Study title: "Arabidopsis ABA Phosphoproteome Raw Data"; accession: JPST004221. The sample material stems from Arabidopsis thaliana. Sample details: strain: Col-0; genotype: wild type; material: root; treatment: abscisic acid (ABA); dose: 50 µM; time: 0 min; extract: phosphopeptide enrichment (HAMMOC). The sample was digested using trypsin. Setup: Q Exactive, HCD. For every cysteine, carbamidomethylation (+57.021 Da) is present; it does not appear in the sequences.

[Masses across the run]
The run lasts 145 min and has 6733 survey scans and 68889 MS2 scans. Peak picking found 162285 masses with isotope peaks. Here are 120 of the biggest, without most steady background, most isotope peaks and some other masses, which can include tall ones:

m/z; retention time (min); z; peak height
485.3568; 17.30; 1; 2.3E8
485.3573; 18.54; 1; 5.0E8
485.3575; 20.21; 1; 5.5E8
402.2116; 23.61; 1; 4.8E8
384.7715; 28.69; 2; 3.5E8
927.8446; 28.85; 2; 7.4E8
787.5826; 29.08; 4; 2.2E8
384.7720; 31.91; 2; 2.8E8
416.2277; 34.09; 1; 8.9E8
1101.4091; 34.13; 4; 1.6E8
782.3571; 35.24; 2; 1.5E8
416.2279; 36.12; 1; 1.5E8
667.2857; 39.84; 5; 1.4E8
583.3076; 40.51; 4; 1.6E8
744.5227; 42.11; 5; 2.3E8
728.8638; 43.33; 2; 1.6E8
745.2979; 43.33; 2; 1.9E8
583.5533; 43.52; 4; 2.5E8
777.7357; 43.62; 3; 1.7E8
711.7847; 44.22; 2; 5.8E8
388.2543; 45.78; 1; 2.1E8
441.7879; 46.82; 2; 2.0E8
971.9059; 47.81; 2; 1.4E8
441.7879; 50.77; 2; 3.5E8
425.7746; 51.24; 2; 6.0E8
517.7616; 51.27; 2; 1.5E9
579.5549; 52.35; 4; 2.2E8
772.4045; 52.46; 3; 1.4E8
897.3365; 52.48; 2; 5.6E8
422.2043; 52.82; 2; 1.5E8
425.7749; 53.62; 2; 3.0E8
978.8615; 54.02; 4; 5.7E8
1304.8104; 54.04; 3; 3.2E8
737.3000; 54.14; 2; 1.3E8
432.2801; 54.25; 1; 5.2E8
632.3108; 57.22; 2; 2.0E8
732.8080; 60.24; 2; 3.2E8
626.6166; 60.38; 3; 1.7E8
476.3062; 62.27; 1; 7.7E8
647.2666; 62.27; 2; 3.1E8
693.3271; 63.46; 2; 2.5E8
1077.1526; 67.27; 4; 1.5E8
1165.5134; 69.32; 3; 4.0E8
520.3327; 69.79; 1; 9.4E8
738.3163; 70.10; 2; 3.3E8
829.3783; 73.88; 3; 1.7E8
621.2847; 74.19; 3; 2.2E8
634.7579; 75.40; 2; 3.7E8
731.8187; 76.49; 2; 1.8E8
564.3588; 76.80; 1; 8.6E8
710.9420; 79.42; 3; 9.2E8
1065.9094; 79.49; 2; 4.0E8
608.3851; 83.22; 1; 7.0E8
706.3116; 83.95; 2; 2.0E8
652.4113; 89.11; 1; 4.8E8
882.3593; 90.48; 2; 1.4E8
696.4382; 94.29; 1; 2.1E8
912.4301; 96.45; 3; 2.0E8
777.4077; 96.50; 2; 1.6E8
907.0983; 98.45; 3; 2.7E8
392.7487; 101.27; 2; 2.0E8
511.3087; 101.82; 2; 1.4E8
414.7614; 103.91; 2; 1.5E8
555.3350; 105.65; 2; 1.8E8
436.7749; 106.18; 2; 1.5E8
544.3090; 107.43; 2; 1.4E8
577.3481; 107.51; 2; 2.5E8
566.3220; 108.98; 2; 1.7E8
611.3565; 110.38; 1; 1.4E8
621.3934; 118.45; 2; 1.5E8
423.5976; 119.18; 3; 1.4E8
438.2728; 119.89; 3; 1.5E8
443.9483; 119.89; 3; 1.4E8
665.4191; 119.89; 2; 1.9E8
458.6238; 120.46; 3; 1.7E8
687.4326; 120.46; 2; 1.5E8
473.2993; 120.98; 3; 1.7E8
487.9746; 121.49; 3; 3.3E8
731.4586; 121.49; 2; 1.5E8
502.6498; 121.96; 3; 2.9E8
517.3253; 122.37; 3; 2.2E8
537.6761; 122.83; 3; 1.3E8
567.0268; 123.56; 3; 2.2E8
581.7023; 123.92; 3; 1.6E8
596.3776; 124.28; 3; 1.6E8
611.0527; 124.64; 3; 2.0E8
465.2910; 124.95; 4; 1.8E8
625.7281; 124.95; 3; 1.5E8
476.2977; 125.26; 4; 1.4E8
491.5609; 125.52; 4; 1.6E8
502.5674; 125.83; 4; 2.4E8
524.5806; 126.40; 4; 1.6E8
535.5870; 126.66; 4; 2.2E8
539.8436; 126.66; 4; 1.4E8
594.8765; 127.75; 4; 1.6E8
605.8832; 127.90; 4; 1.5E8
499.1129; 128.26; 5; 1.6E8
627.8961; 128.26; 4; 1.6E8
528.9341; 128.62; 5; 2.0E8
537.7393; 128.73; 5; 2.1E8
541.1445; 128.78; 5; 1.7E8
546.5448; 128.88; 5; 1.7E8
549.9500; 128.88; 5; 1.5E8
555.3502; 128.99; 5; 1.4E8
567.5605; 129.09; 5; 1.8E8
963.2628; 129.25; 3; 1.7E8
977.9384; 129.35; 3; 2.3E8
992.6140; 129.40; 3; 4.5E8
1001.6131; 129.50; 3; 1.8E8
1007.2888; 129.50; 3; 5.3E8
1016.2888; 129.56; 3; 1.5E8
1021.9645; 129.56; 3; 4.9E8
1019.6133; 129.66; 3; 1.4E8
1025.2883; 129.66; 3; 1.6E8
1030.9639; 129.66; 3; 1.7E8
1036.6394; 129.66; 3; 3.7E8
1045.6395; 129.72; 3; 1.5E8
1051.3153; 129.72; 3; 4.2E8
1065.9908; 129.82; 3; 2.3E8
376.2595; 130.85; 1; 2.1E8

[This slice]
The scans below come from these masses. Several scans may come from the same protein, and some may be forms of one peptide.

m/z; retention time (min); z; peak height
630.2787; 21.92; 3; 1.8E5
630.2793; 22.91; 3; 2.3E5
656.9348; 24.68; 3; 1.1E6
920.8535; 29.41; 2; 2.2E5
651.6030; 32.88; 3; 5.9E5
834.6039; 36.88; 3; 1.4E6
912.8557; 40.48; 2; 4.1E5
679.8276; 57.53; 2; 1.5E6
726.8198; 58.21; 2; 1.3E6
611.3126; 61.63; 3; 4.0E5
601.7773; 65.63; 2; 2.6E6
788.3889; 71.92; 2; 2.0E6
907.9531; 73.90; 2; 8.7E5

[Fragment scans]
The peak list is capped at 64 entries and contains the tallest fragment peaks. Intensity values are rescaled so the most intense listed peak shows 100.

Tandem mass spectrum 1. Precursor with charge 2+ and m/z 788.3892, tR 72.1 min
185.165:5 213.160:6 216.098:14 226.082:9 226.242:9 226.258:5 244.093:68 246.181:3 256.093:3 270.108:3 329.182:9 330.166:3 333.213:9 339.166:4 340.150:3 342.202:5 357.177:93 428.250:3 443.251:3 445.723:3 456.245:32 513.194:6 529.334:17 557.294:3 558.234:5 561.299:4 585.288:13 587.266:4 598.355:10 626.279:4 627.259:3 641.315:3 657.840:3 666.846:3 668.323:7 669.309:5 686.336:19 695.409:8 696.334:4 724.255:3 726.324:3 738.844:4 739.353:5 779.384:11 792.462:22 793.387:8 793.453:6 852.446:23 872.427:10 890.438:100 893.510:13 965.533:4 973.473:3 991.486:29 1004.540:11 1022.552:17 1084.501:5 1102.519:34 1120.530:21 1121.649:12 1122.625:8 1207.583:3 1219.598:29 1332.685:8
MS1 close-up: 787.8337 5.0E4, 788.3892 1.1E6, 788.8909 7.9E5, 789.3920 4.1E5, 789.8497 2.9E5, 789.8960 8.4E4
Rank 1: NELVETPPS[+79.9663]PVSVK (prob. 99%)
Assigned peaks:
mz,ion
185.165,internal LV-CO
213.160,internal LV
216.098,a2+
226.082,b2-H2O+
244.093,b2+
246.181,y2+
329.182,a3+
330.166,internal VET
333.213,y3+
339.166,b3-H2O+
340.150,b3-NH3+
342.202,internal ELV
357.177,b3+
428.250,a4+
443.251,internal LVET
445.723,y8++
456.245,b4+
529.334,y5+
557.294,a5+
558.234,internal PPS[+79.9663]PV
585.288,b5+
598.355,y6-H3PO4+
657.840,y12-H2O++
666.846,y12++
668.323,b6-H2O+
669.309,b6-NH3+
686.336,b6+
695.409,y7-H3PO4+
696.334,y6+
779.384,p-H2O++
792.462,y8-H3PO4+
793.387,y7+
872.427,y8-H2O+
890.438,y8+
893.510,y9-H3PO4+
973.473,y9-H2O+
991.486,y9+
1022.552,y10-H3PO4+
1102.519,y10-H2O+
1120.530,y10+
1219.598,y11+
1332.685,y12+

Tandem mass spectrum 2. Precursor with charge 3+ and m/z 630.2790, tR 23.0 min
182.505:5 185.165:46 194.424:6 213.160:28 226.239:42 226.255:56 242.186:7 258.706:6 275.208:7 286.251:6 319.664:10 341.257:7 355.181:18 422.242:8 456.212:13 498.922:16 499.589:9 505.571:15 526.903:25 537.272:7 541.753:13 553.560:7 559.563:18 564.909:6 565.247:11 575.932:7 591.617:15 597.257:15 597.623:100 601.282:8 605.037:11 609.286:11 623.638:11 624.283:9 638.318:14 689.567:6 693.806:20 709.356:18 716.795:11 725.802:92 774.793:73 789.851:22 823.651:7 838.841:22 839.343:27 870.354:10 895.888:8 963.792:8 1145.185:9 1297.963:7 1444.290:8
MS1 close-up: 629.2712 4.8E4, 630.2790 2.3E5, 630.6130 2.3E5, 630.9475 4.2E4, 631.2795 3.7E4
Rank 1: VLKPES[+79.9663]EDSDATDM[+15.9949]KK (prob. 85%) / VLKPESEDS[+79.9663]DATDM[+15.9949]KK (prob. 10%)
Assigned peaks for the first candidate:
mz,ion
185.165,a2+
213.160,b2+
242.186,internal LK
275.208,y2+
319.664,y5++
341.257,b3+
355.181,y6++
422.242,y3+
456.212,y8++
537.272,y4+
541.753,b10-H3PO4++
559.563,y14+++
597.257,y15+++
597.623,p-H3PO4+++
624.283,p-H2O+++
638.318,y5+
709.356,y6+
725.802,y13-H3PO4++
774.793,y13++
789.851,y14-H3PO4++
838.841,y14++
839.343,y14++ 13C

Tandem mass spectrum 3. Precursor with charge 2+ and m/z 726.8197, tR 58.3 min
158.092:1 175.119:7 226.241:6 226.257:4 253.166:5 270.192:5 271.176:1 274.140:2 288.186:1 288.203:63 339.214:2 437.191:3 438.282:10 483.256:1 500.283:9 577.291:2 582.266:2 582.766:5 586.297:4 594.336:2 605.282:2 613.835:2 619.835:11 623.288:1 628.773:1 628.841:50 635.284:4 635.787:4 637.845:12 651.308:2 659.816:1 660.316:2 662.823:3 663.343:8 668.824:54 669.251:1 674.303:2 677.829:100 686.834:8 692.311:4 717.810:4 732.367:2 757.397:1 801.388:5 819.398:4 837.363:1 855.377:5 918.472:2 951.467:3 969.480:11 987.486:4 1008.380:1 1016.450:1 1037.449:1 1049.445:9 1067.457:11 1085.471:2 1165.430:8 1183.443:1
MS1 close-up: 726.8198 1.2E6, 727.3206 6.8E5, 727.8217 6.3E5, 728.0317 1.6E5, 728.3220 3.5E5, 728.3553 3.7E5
Rank 1: LRS[+79.9663]VSS[+79.9663]YPDLR (prob. 90%) / LRS[+79.9663]VS[+79.9663]SYPDLR (prob. 10%)
Assigned peaks for the first candidate:
mz,ion
158.092,y1-NH3+
175.119,y1+
253.166,b2-NH3+
270.192,b2+
271.176,y2-NH3+
288.203,y2+
339.214,b3-H3PO4+
437.191,b3+
438.282,b4-H3PO4+
483.256,y4-NH3+
500.283,y4+
605.282,b5-H2O+
623.288,b5+
663.343,y5+
677.829,p-H3PO4++
692.311,b6-H3PO4+
717.810,p-H2O++
732.367,y6-H3PO4+
819.398,y7-H3PO4+
855.377,b7-H3PO4+
918.472,y8-H3PO4+
1016.450,y8+
1067.457,b9-H3PO4+
1085.471,y9-H3PO4+
1165.430,b9+
1183.443,y9+

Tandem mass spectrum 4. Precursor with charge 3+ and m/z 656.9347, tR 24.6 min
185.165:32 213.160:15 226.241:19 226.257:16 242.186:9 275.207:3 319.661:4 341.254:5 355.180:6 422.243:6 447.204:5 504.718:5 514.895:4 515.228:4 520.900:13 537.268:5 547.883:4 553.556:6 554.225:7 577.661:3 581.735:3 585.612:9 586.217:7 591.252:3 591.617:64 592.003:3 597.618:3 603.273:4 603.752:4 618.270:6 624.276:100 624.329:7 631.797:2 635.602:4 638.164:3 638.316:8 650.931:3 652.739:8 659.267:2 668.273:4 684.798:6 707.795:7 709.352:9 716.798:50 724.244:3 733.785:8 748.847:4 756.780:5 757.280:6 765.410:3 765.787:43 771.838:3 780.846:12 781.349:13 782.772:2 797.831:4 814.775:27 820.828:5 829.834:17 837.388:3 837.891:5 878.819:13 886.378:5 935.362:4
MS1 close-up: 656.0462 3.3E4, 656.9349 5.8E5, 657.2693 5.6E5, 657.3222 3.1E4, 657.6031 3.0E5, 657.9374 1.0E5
Against scan 2, the neutral mass is about 79.97 Da heavier. Recurring here: scan 2's b3+, y2+, y3+, y4+, y5+, y5++, y6+ and y6++. Moved by the same mass, divided by the ion's charge: scan 2's y13++ to 814.775, y14++ to 878.819, y14+++ to 586.217.
Rank 1: VLKPES[+79.9663]EDS[+79.9663]DATDM[+15.9949]KK (prob. 99%)
Assigned peaks:
mz,ion
185.165,a2+
213.160,b2+
242.186,internal LK
275.207,y2+
319.661,y5++
341.254,b3+
355.180,y6++
422.243,y3+
447.204,y8-H3PO4++
504.718,y9-H3PO4++
537.268,y4+
581.735,b10-H3PO4++
586.217,y14+++
624.276,p-H3PO4+++
635.602,p-CH4SO+++
638.164,internal PES[+79.9663]ED
638.316,y5+
650.931,p-H2O+++
652.739,y11-H3PO4++
709.352,y6+
765.410,b7-H3PO4+
765.787,y13-H3PO4++
782.772,y13-CH4SO++
814.775,y13++
829.834,y14-H3PO4++
878.819,y14++
886.378,y15-H3PO4++
935.362,y15++

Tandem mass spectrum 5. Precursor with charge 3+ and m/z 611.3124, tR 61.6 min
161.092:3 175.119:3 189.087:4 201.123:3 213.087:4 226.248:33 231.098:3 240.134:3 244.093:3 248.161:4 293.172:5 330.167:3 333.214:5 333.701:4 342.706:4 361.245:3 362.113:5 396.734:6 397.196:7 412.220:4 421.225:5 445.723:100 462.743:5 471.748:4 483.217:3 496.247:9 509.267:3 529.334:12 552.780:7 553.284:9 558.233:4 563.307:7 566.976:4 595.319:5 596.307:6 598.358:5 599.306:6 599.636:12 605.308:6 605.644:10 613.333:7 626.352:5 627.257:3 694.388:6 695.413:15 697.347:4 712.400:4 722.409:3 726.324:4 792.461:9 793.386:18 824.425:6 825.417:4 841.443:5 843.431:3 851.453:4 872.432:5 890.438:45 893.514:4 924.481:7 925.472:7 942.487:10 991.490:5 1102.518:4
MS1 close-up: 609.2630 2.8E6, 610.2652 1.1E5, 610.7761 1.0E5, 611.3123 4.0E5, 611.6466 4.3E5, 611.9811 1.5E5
Against scan 1, this peptide measures about 256.15 Da heavier. Shared peaks include scan 1's y3+, y5+, y7+, y8+, y8++ and y9+. Shifted by that mass: that scan's b3+ to 613.333 (b5+ here), b4+ to 712.400 (b6+ here), b5+ to 841.443 (b7+ here), b6+ to 942.487 (b8+ here).
Rank 1: QKNELVETPPS[+79.9663]PVSVK (prob. 99%)
Assigned peaks:
mz,ion
213.087,internal ET-H2O
231.098,internal ET
240.134,b2-NH3+
244.093,internal NE
330.167,internal VET
333.214,y3+
362.113,internal PPS[+79.9663]
396.734,y8-H3PO4++
397.196,y7++
412.220,b7-H2O++
421.225,b7++
445.723,y8++
462.743,b8-H2O++
471.748,b8++
483.217,b4-NH3+
496.247,y9++
529.334,y5+
558.233,internal PPS[+79.9663]PV
595.319,b5-H2O+
596.307,b5-NH3+
598.358,y6-H3PO4+
605.308,p-H2O+++
605.644,p-H2O+++ 13C
613.333,b5+
694.388,b6-H2O+
695.413,y7-H3PO4+
712.400,b6+
792.461,y8-H3PO4+
793.386,y7+
841.443,b7+
843.431,y15-H2O++
872.432,y8-H2O+
890.438,y8+
893.514,y9-H3PO4+
924.481,b8-H2O+
942.487,b8+
991.490,y9+
1102.518,y10-H2O+

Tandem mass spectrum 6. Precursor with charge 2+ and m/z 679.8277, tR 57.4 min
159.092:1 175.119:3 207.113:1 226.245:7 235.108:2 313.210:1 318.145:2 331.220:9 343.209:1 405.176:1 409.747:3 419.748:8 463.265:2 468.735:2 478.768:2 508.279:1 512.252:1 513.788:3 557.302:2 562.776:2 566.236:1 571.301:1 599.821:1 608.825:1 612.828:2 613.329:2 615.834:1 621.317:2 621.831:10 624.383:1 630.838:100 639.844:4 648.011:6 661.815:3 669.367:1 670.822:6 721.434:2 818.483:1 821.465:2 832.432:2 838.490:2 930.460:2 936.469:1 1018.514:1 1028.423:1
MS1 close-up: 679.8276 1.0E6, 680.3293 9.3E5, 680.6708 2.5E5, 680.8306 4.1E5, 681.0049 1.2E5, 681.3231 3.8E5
Rank 1: FSTSPS[+79.9663]IIDRR (prob. 99%)
Assigned peaks:
mz,ion
175.119,y1+
207.113,a2+
235.108,b2+
313.210,y2-H2O+
318.145,b3-H2O+
331.220,y2+
405.176,b4-H2O+
419.748,y7-H3PO4++
463.265,y8-H3PO4++
468.735,y7++
512.252,y8++
513.788,y9-H3PO4++
557.302,y10-H3PO4++
562.776,y9++
630.838,p-H3PO4++
670.822,p-H2O++
838.490,y7-H3PO4+
930.460,b9-H3PO4+
936.469,y7+
1028.423,b9+

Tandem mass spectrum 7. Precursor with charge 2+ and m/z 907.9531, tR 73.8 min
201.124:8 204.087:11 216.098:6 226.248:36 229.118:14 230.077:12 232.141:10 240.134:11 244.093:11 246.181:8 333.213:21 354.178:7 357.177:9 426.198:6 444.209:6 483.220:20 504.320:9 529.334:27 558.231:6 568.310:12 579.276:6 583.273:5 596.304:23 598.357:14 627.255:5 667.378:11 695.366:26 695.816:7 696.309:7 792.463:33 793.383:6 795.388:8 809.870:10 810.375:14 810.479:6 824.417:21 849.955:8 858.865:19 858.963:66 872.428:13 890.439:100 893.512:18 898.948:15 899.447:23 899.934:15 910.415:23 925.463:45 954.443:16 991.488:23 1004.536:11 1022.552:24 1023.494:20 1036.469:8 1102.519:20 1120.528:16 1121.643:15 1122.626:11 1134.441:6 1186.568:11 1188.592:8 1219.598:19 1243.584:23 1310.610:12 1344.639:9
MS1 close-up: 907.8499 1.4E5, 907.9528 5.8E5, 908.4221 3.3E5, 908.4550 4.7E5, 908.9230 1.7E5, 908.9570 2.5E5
Against scan 5, the neutral mass is about 17.02 Da lighter. The peaks in common include scan 5's y3+, y5+, y7+, y8+ and y9+. Shifted by that mass: scan 5's b5+ to 596.304, b6+ to 695.366, b7+ to 824.417, b8+ to 925.463.
Rank 1: [-17.0265]-QKNELVETPPS[+79.9663]PVSVK (prob. 99%)
Assigned peaks:
mz,ion
216.098,internal NE-CO
240.134,b2+
244.093,internal NE
246.181,y2+
333.213,y3+
354.178,b3+
357.177,internal NEL
483.220,b4+
529.334,y5+
558.231,internal PPS[+79.9663]PV
568.310,a5+
579.276,b5-NH3+
596.304,b5+
598.357,y6-H3PO4+
667.378,a6+
695.366,b6+
792.463,y8-H3PO4+
793.383,y7+
824.417,b7+
858.963,p-H3PO4++
872.428,y8-H2O+
890.439,y8+
893.512,y9-H3PO4+
898.948,p-H2O++
899.447,p-H2O++ 13C
925.463,b8+
991.488,y9+
1022.552,y10-H3PO4+
1102.519,y10-H2O+
1120.528,y10+
1188.592,b11-H3PO4+
1219.598,y11+
Another precursor seems to contribute: LDENTGYIDYDQLEK, 2+, precursor 908.42. Ions: b2+ 229.118, y6+ 795.388, y7+ 910.415, y8+ 1023.494, y9+ 1186.568, y10+ 1243.584, y11+ 1344.639

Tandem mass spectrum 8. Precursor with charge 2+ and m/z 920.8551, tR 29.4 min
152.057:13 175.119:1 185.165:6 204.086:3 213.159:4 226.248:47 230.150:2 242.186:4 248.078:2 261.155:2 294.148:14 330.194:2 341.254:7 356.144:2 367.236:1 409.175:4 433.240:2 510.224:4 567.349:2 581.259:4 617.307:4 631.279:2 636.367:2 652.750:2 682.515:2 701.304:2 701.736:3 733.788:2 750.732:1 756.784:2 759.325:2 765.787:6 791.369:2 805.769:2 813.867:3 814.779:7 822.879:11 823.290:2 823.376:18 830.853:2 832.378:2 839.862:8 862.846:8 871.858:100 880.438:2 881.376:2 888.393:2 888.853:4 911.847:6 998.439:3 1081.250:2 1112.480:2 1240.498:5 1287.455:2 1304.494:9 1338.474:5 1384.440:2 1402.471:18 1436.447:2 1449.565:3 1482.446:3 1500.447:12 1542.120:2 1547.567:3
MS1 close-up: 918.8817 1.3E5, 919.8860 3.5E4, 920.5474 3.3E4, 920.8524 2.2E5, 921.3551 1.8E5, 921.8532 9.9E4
Against scan 2, the neutral mass is about 48.12 Da lighter. Recurring here: scan 2's b2+ and b3+. Moved by the same mass, divided by the ion's charge: scan 2's y13++ to 750.732 (y12++ here), y14++ to 814.779 (y13++ here).
Rank 1: VLKPES[+79.9663]EDS[+79.9663]DATDM[+15.9949]K (prob. 99%)
Assigned peaks:
mz,ion
185.165,a2+
213.159,b2+
230.150,y2-CH4SO+
242.186,internal LK
294.148,y2+
341.254,b3+
409.175,y3+
510.224,y4+
567.349,b5+
581.259,y5+
636.367,b6-H3PO4+
701.736,y12-H3PO4++
750.732,y12++
765.787,y13-H3PO4++
805.769,y13-H2O++
814.779,y13++
871.858,p-H3PO4++
880.438,b8-H3PO4+
888.853,p-CH4SO++
911.847,p-H2O++
1402.471,y12-H3PO4+
1436.447,y12-CH4SO+
1449.565,b13-H3PO4+
1482.446,y12-H2O+
1500.447,y12+
1547.567,b13+

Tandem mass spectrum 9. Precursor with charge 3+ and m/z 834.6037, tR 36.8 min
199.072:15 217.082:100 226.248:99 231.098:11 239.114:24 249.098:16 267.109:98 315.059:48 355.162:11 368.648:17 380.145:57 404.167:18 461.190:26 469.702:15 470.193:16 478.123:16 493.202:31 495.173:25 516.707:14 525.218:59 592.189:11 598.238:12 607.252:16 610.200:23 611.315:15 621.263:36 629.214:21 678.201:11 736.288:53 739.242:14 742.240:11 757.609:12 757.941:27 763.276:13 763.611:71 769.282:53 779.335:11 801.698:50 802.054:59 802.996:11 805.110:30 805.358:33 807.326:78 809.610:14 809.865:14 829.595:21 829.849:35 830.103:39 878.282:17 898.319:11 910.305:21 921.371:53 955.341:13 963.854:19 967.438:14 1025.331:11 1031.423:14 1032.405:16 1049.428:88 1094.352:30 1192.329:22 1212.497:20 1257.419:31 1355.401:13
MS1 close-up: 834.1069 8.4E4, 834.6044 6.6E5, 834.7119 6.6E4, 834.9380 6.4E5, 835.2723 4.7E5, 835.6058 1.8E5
Rank 1: HEPEQDANQYS[+79.9663]DGNEDDYS[+79.9663]E (prob. 95%)
Assigned peaks:
mz,ion
217.082,y2-H3PO4+
239.114,a2+
249.098,b2-H2O+
267.109,b2+
315.059,y2+
355.162,internal PEQ
368.648,b6++
380.145,y3-H3PO4+
404.167,b7++
461.190,b8++
478.123,y3+
493.202,b4+
495.173,y4-H3PO4+
516.707,b9-NH3++
525.218,b9++
598.238,b10-NH3++
610.200,y5-H3PO4+
621.263,b5+
736.288,b6+
739.242,y6-H3PO4+
779.335,a7+
807.326,b7+
910.305,y8-H3PO4+
921.371,b8+
963.854,b17-H3PO4++
1025.331,y9-H3PO4+
1031.423,b9-H2O+
1032.405,b9-NH3+
1049.428,b9+
1192.329,y10-H3PO4+
1212.497,b10+
1355.401,y11-H3PO4+

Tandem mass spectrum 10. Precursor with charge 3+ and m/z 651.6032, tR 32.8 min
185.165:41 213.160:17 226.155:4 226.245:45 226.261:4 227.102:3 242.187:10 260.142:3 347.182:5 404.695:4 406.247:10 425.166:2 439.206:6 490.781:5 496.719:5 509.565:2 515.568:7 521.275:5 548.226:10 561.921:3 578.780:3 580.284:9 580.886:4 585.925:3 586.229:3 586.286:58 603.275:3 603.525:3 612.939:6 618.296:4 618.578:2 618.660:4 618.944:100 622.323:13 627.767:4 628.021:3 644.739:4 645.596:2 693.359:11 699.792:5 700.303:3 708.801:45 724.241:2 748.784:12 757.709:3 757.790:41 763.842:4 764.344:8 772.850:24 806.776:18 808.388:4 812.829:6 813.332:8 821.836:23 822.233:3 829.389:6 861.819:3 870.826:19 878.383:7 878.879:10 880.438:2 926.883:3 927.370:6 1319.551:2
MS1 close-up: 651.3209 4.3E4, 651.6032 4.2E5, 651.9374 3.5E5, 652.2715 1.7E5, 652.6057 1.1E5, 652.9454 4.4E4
Against scan 4, this peptide measures about 15.99 Da lighter. Shared peaks include that scan's b2+. Shifted by that mass, divided by the ion's charge: that scan's y3+ to 406.247, y4+ to 521.275, y5+ to 622.323, y6+ to 693.359, y6++ to 347.182.
Rank 1: VLKPES[+79.9663]EDS[+79.9663]DATDMKK (prob. 99%)
Assigned peaks:
mz,ion
185.165,a2+
213.160,b2+
226.155,internal KP
227.102,internal PE
242.187,internal LK
260.142,internal MK
347.182,y6++
404.695,y7++
406.247,y3+
439.206,y8-H3PO4++
496.719,y9-H3PO4++
521.275,y4+
580.886,y14+++
618.578,y15+++
618.944,p-H3PO4+++
622.323,y5+
644.739,y11-H3PO4++
645.596,p-H2O+++
693.359,y6+
757.790,y13-H3PO4++
806.776,y13++
808.388,y7+
821.836,y14-H3PO4++
861.819,y14-H2O++
870.826,y14++
878.383,y15-H3PO4++
878.879,y15-H3PO4++ 13C
880.438,b8-H3PO4+
927.370,y15++

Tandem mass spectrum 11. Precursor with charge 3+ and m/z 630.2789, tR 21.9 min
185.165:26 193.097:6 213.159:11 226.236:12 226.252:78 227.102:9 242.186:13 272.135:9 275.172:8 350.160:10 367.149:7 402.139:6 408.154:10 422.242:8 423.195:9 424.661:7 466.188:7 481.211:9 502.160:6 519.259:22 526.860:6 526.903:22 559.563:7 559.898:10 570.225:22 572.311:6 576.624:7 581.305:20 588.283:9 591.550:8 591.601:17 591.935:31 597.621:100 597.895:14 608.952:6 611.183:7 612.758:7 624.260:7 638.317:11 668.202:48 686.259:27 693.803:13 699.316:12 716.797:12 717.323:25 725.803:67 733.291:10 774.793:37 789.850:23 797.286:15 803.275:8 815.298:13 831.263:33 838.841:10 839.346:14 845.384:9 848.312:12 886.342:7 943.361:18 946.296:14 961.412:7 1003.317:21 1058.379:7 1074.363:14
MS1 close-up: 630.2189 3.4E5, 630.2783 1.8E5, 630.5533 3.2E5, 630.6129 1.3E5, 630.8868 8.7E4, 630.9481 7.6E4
Same precursor as scan 2. A modification may sit on another residue here, which would move the fragments between the two sites. The peaks in common include that scan's b2+, y3+, y5+, y13++, y14++ and y14+++.
Rank 1: VLKPESEDS[+79.9663]DATDM[+15.9949]KK (prob. 55%) / VLKPES[+79.9663]EDSDATDM[+15.9949]KK (prob. 30%)
Assigned peaks for the first candidate:
mz,ion
185.165,a2+
213.159,b2+
275.172,b5-H2O++
422.242,y3+
519.259,y4-H2O+
559.563,y14+++
559.898,y14+++ 13C
597.621,p-H3PO4+++
612.758,y11-H3PO4++
638.317,y5+
725.803,y13-H3PO4++
774.793,y13++
789.850,y14-H3PO4++
838.841,y14++
839.346,y14++ 13C

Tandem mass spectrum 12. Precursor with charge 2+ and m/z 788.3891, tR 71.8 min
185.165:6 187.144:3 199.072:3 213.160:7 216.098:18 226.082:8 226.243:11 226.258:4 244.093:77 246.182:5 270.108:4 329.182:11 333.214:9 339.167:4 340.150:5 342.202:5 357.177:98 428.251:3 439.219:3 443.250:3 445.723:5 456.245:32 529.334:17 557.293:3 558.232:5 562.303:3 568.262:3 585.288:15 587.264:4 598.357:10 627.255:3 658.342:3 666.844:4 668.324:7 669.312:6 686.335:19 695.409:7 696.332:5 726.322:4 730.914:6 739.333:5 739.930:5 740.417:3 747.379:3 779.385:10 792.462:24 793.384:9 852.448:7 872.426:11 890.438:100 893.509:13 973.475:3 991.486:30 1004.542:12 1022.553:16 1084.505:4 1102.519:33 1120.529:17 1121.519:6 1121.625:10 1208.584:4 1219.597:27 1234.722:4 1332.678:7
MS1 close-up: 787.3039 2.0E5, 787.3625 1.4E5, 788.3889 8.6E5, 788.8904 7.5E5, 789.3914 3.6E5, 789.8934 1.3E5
The same precursor as scan 1 and at about the same time. Recurring here: that scan's y7+, y8+, y8++, y9+, y10+, y11+, y12+ and y12++.
Rank 1: NELVETPPS[+79.9663]PVSVK (prob. 99%)
Assigned peaks:
mz,ion
185.165,internal LV-CO
213.160,internal LV
216.098,a2+
226.082,b2-H2O+
244.093,b2+
246.182,y2+
329.182,a3+
333.214,y3+
339.167,b3-H2O+
340.150,b3-NH3+
342.202,internal ELV
357.177,b3+
428.251,a4+
439.219,b4-NH3+
443.250,internal LVET
445.723,y8++
456.245,b4+
529.334,y5+
557.293,a5+
558.232,internal PPS[+79.9663]PV
568.262,b5-NH3+
585.288,b5+
598.357,y6-H3PO4+
658.342,a6+
666.844,y12++
668.324,b6-H2O+
669.312,b6-NH3+
686.335,b6+
695.409,y7-H3PO4+
696.332,y6+
779.385,p-H2O++
792.462,y8-H3PO4+
793.384,y7+
872.426,y8-H2O+
890.438,y8+
893.509,y9-H3PO4+
973.475,y9-H2O+
991.486,y9+
1022.553,y10-H3PO4+
1102.519,y10-H2O+
1120.529,y10+
1121.625,y11-H3PO4+
1219.597,y11+
1332.678,y12+

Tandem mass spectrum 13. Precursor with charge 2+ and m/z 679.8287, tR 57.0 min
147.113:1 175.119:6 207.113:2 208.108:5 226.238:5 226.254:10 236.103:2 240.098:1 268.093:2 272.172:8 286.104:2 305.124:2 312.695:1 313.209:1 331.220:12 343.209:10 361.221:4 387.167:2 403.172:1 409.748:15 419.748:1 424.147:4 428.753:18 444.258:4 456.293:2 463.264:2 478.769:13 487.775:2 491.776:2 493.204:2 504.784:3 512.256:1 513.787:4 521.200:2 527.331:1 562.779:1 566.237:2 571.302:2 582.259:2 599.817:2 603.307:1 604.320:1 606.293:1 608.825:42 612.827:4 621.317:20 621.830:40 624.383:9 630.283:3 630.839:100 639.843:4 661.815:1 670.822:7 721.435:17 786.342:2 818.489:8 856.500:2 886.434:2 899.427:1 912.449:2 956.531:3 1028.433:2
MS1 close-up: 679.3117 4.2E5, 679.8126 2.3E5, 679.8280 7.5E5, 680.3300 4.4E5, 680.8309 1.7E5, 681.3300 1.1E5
Same precursor as scan 6 and at about the same time. A modification may sit on another residue here, which would move the fragments between the two sites. The peaks in common include scan 6's b9+, y1+, y2+, y8++ and y9++.
Rank 1: FSTS[+79.9663]PSIIDRR (prob. 95%)
Assigned peaks:
mz,ion
175.119,y1+
207.113,a2+
313.209,y2-H2O+
331.220,y2+
419.748,y7-H2O++
428.753,y7++
463.264,y8-H3PO4++
512.256,y8++
513.787,y9-H3PO4++
562.779,y9++
606.293,y10++
630.839,p-H3PO4++
670.822,p-H2O++
856.500,y7+
1028.433,b9+

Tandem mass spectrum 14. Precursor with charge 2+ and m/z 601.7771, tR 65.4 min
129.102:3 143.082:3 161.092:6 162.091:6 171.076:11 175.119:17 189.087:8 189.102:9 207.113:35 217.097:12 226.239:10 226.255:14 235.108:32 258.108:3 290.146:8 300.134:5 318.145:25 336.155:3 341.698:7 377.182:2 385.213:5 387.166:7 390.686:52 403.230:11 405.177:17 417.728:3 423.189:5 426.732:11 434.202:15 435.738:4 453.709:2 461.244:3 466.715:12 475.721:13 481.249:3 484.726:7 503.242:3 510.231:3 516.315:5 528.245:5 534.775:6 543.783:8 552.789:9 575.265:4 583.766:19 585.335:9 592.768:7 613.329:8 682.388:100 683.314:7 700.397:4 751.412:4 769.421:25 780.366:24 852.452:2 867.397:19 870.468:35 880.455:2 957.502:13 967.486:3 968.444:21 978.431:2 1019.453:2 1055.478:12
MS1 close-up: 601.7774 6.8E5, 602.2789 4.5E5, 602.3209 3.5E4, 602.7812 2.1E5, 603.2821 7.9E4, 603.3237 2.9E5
Relative to scan 6, the neutral mass is about 156.10 Da lighter. The peaks in common include that scan's b2+ and y1+. Moved by the same mass, divided by the ion's charge: scan 6's y7+ to 780.366 (y6+ here), y7++ to 390.686 (y6++ here), y8++ to 434.202 (y7++ here), y9++ to 484.726 (y8++ here).
Rank 1: FSTSPS[+79.9663]IIDR (prob. 99%)
Assigned peaks:
mz,ion
161.092,internal ST-CO
171.076,internal ST-H2O
175.119,y1+
189.087,internal ST
207.113,a2+
217.097,b2-H2O+
235.108,b2+
290.146,y2+
318.145,b3-H2O+
336.155,b3+
341.698,y6-H3PO4++
390.686,y6++
403.230,y3+
405.177,b4-H2O+
423.189,b4+
434.202,y7++
435.738,y8-H3PO4++
475.721,y8-H2O++
484.726,y8++
516.315,y4+
528.245,y9++
552.789,p-H3PO4++
585.335,y5-H3PO4+
592.768,p-H2O++
682.388,y6-H3PO4+
683.314,y5+
769.421,y7-H3PO4+
780.366,y6+
867.397,y7+
870.468,y8-H3PO4+
957.502,y9-H3PO4+
968.444,y8+
1055.478,y9+

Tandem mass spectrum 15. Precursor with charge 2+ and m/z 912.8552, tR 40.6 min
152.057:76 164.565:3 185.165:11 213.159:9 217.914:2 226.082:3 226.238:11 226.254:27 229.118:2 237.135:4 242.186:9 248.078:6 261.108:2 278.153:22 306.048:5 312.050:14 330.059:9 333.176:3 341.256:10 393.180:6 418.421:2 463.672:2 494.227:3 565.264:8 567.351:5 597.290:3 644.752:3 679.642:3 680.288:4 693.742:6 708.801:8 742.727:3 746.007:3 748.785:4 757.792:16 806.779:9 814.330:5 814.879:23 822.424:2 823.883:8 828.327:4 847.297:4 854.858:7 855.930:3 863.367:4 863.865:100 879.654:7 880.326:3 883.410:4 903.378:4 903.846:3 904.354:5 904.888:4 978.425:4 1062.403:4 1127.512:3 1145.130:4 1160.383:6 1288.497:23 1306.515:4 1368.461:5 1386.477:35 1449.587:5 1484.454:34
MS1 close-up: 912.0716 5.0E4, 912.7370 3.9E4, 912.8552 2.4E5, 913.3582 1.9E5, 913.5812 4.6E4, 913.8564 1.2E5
Compared with scan 8, this peptide measures about 16.00 Da lighter. Shared peaks include scan 8's b2+, b3+ and b5+. Moved by the same mass: that scan's y2+ to 278.153, y3+ to 393.180, y4+ to 494.227, y5+ to 565.264, y12+ to 1484.454.
Rank 1: VLKPES[+79.9663]EDS[+79.9663]DATDMK (prob. 99%)
Assigned peaks:
mz,ion
185.165,a2+
213.159,b2+
242.186,internal LK
278.153,y2+
341.256,b3+
393.180,y3+
494.227,y4+
565.264,y5+
567.351,b5+
680.288,y6+
693.742,y12-H3PO4++
742.727,y12++
757.792,y13-H3PO4++
806.779,y13++
814.330,y14-H3PO4++
847.297,y7+
863.865,p-H3PO4++
903.846,p-H2O++
904.354,p-NH3++
978.425,b8+
1160.383,y10-H3PO4+
1386.477,y12-H3PO4+
1449.587,b13-H3PO4+
1484.454,y12+

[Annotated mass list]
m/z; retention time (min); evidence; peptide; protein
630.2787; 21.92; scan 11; VLKPESEDS[+79.9663]DATDM[+15.9949]KK (site uncertain); SYT4
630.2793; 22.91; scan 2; VLKPES[+79.9663]EDSDATDM[+15.9949]KK (site uncertain); SYT4
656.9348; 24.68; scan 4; VLKPES[+79.9663]EDS[+79.9663]DATDM[+15.9949]KK; SYT4
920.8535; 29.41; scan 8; VLKPES[+79.9663]EDS[+79.9663]DATDM[+15.9949]K; SYT4
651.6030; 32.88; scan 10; VLKPES[+79.9663]EDS[+79.9663]DATDMKK; SYT4
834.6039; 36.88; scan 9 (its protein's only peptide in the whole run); HEPEQDANQYS[+79.9663]DGNEDDYS[+79.9663]E; VIP2 (rests on one peptide)
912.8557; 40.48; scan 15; VLKPES[+79.9663]EDS[+79.9663]DATDMK; SYT4
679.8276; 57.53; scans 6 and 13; FSTSPS[+79.9663]IIDRR; Hydroxyproline-rich glycoprotein family protein (A0A5S9WTU5)
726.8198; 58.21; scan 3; LRS[+79.9663]VSS[+79.9663]YPDLR (site uncertain); Hydroxyproline-rich glycoprotein family protein (A0A5S9WTU5)
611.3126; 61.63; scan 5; QKNELVETPPS[+79.9663]PVSVK; HMGB6
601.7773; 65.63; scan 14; FSTSPS[+79.9663]IIDR; Hydroxyproline-rich glycoprotein family protein (A0A5S9WTU5)
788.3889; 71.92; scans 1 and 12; NELVETPPS[+79.9663]PVSVK; HMGB6
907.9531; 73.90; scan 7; [-17.0265]-QKNELVETPPS[+79.9663]PVSVK; HMGB6

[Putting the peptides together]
- Scans 1, 5, 7 and 12: 2 peptides of High mobility group B protein 6 (HMGB6, Q9SUP7). These scans cover residues 22-37 of its 456 residues.
- Scans 2, 4, 8, 10, 11 and 15: 2 peptides of Synaptotagmin-4 (SYT4, A0JJX5). These scans cover residues 415-430 of its 569 residues.
- Scans 3, 6, 13 and 14: 3 peptides of Hydroxyproline-rich glycoprotein family protein (At1g72790, A0A5S9WTU5). These scans cover residues 113-123 and 156-166 of its 561 residues.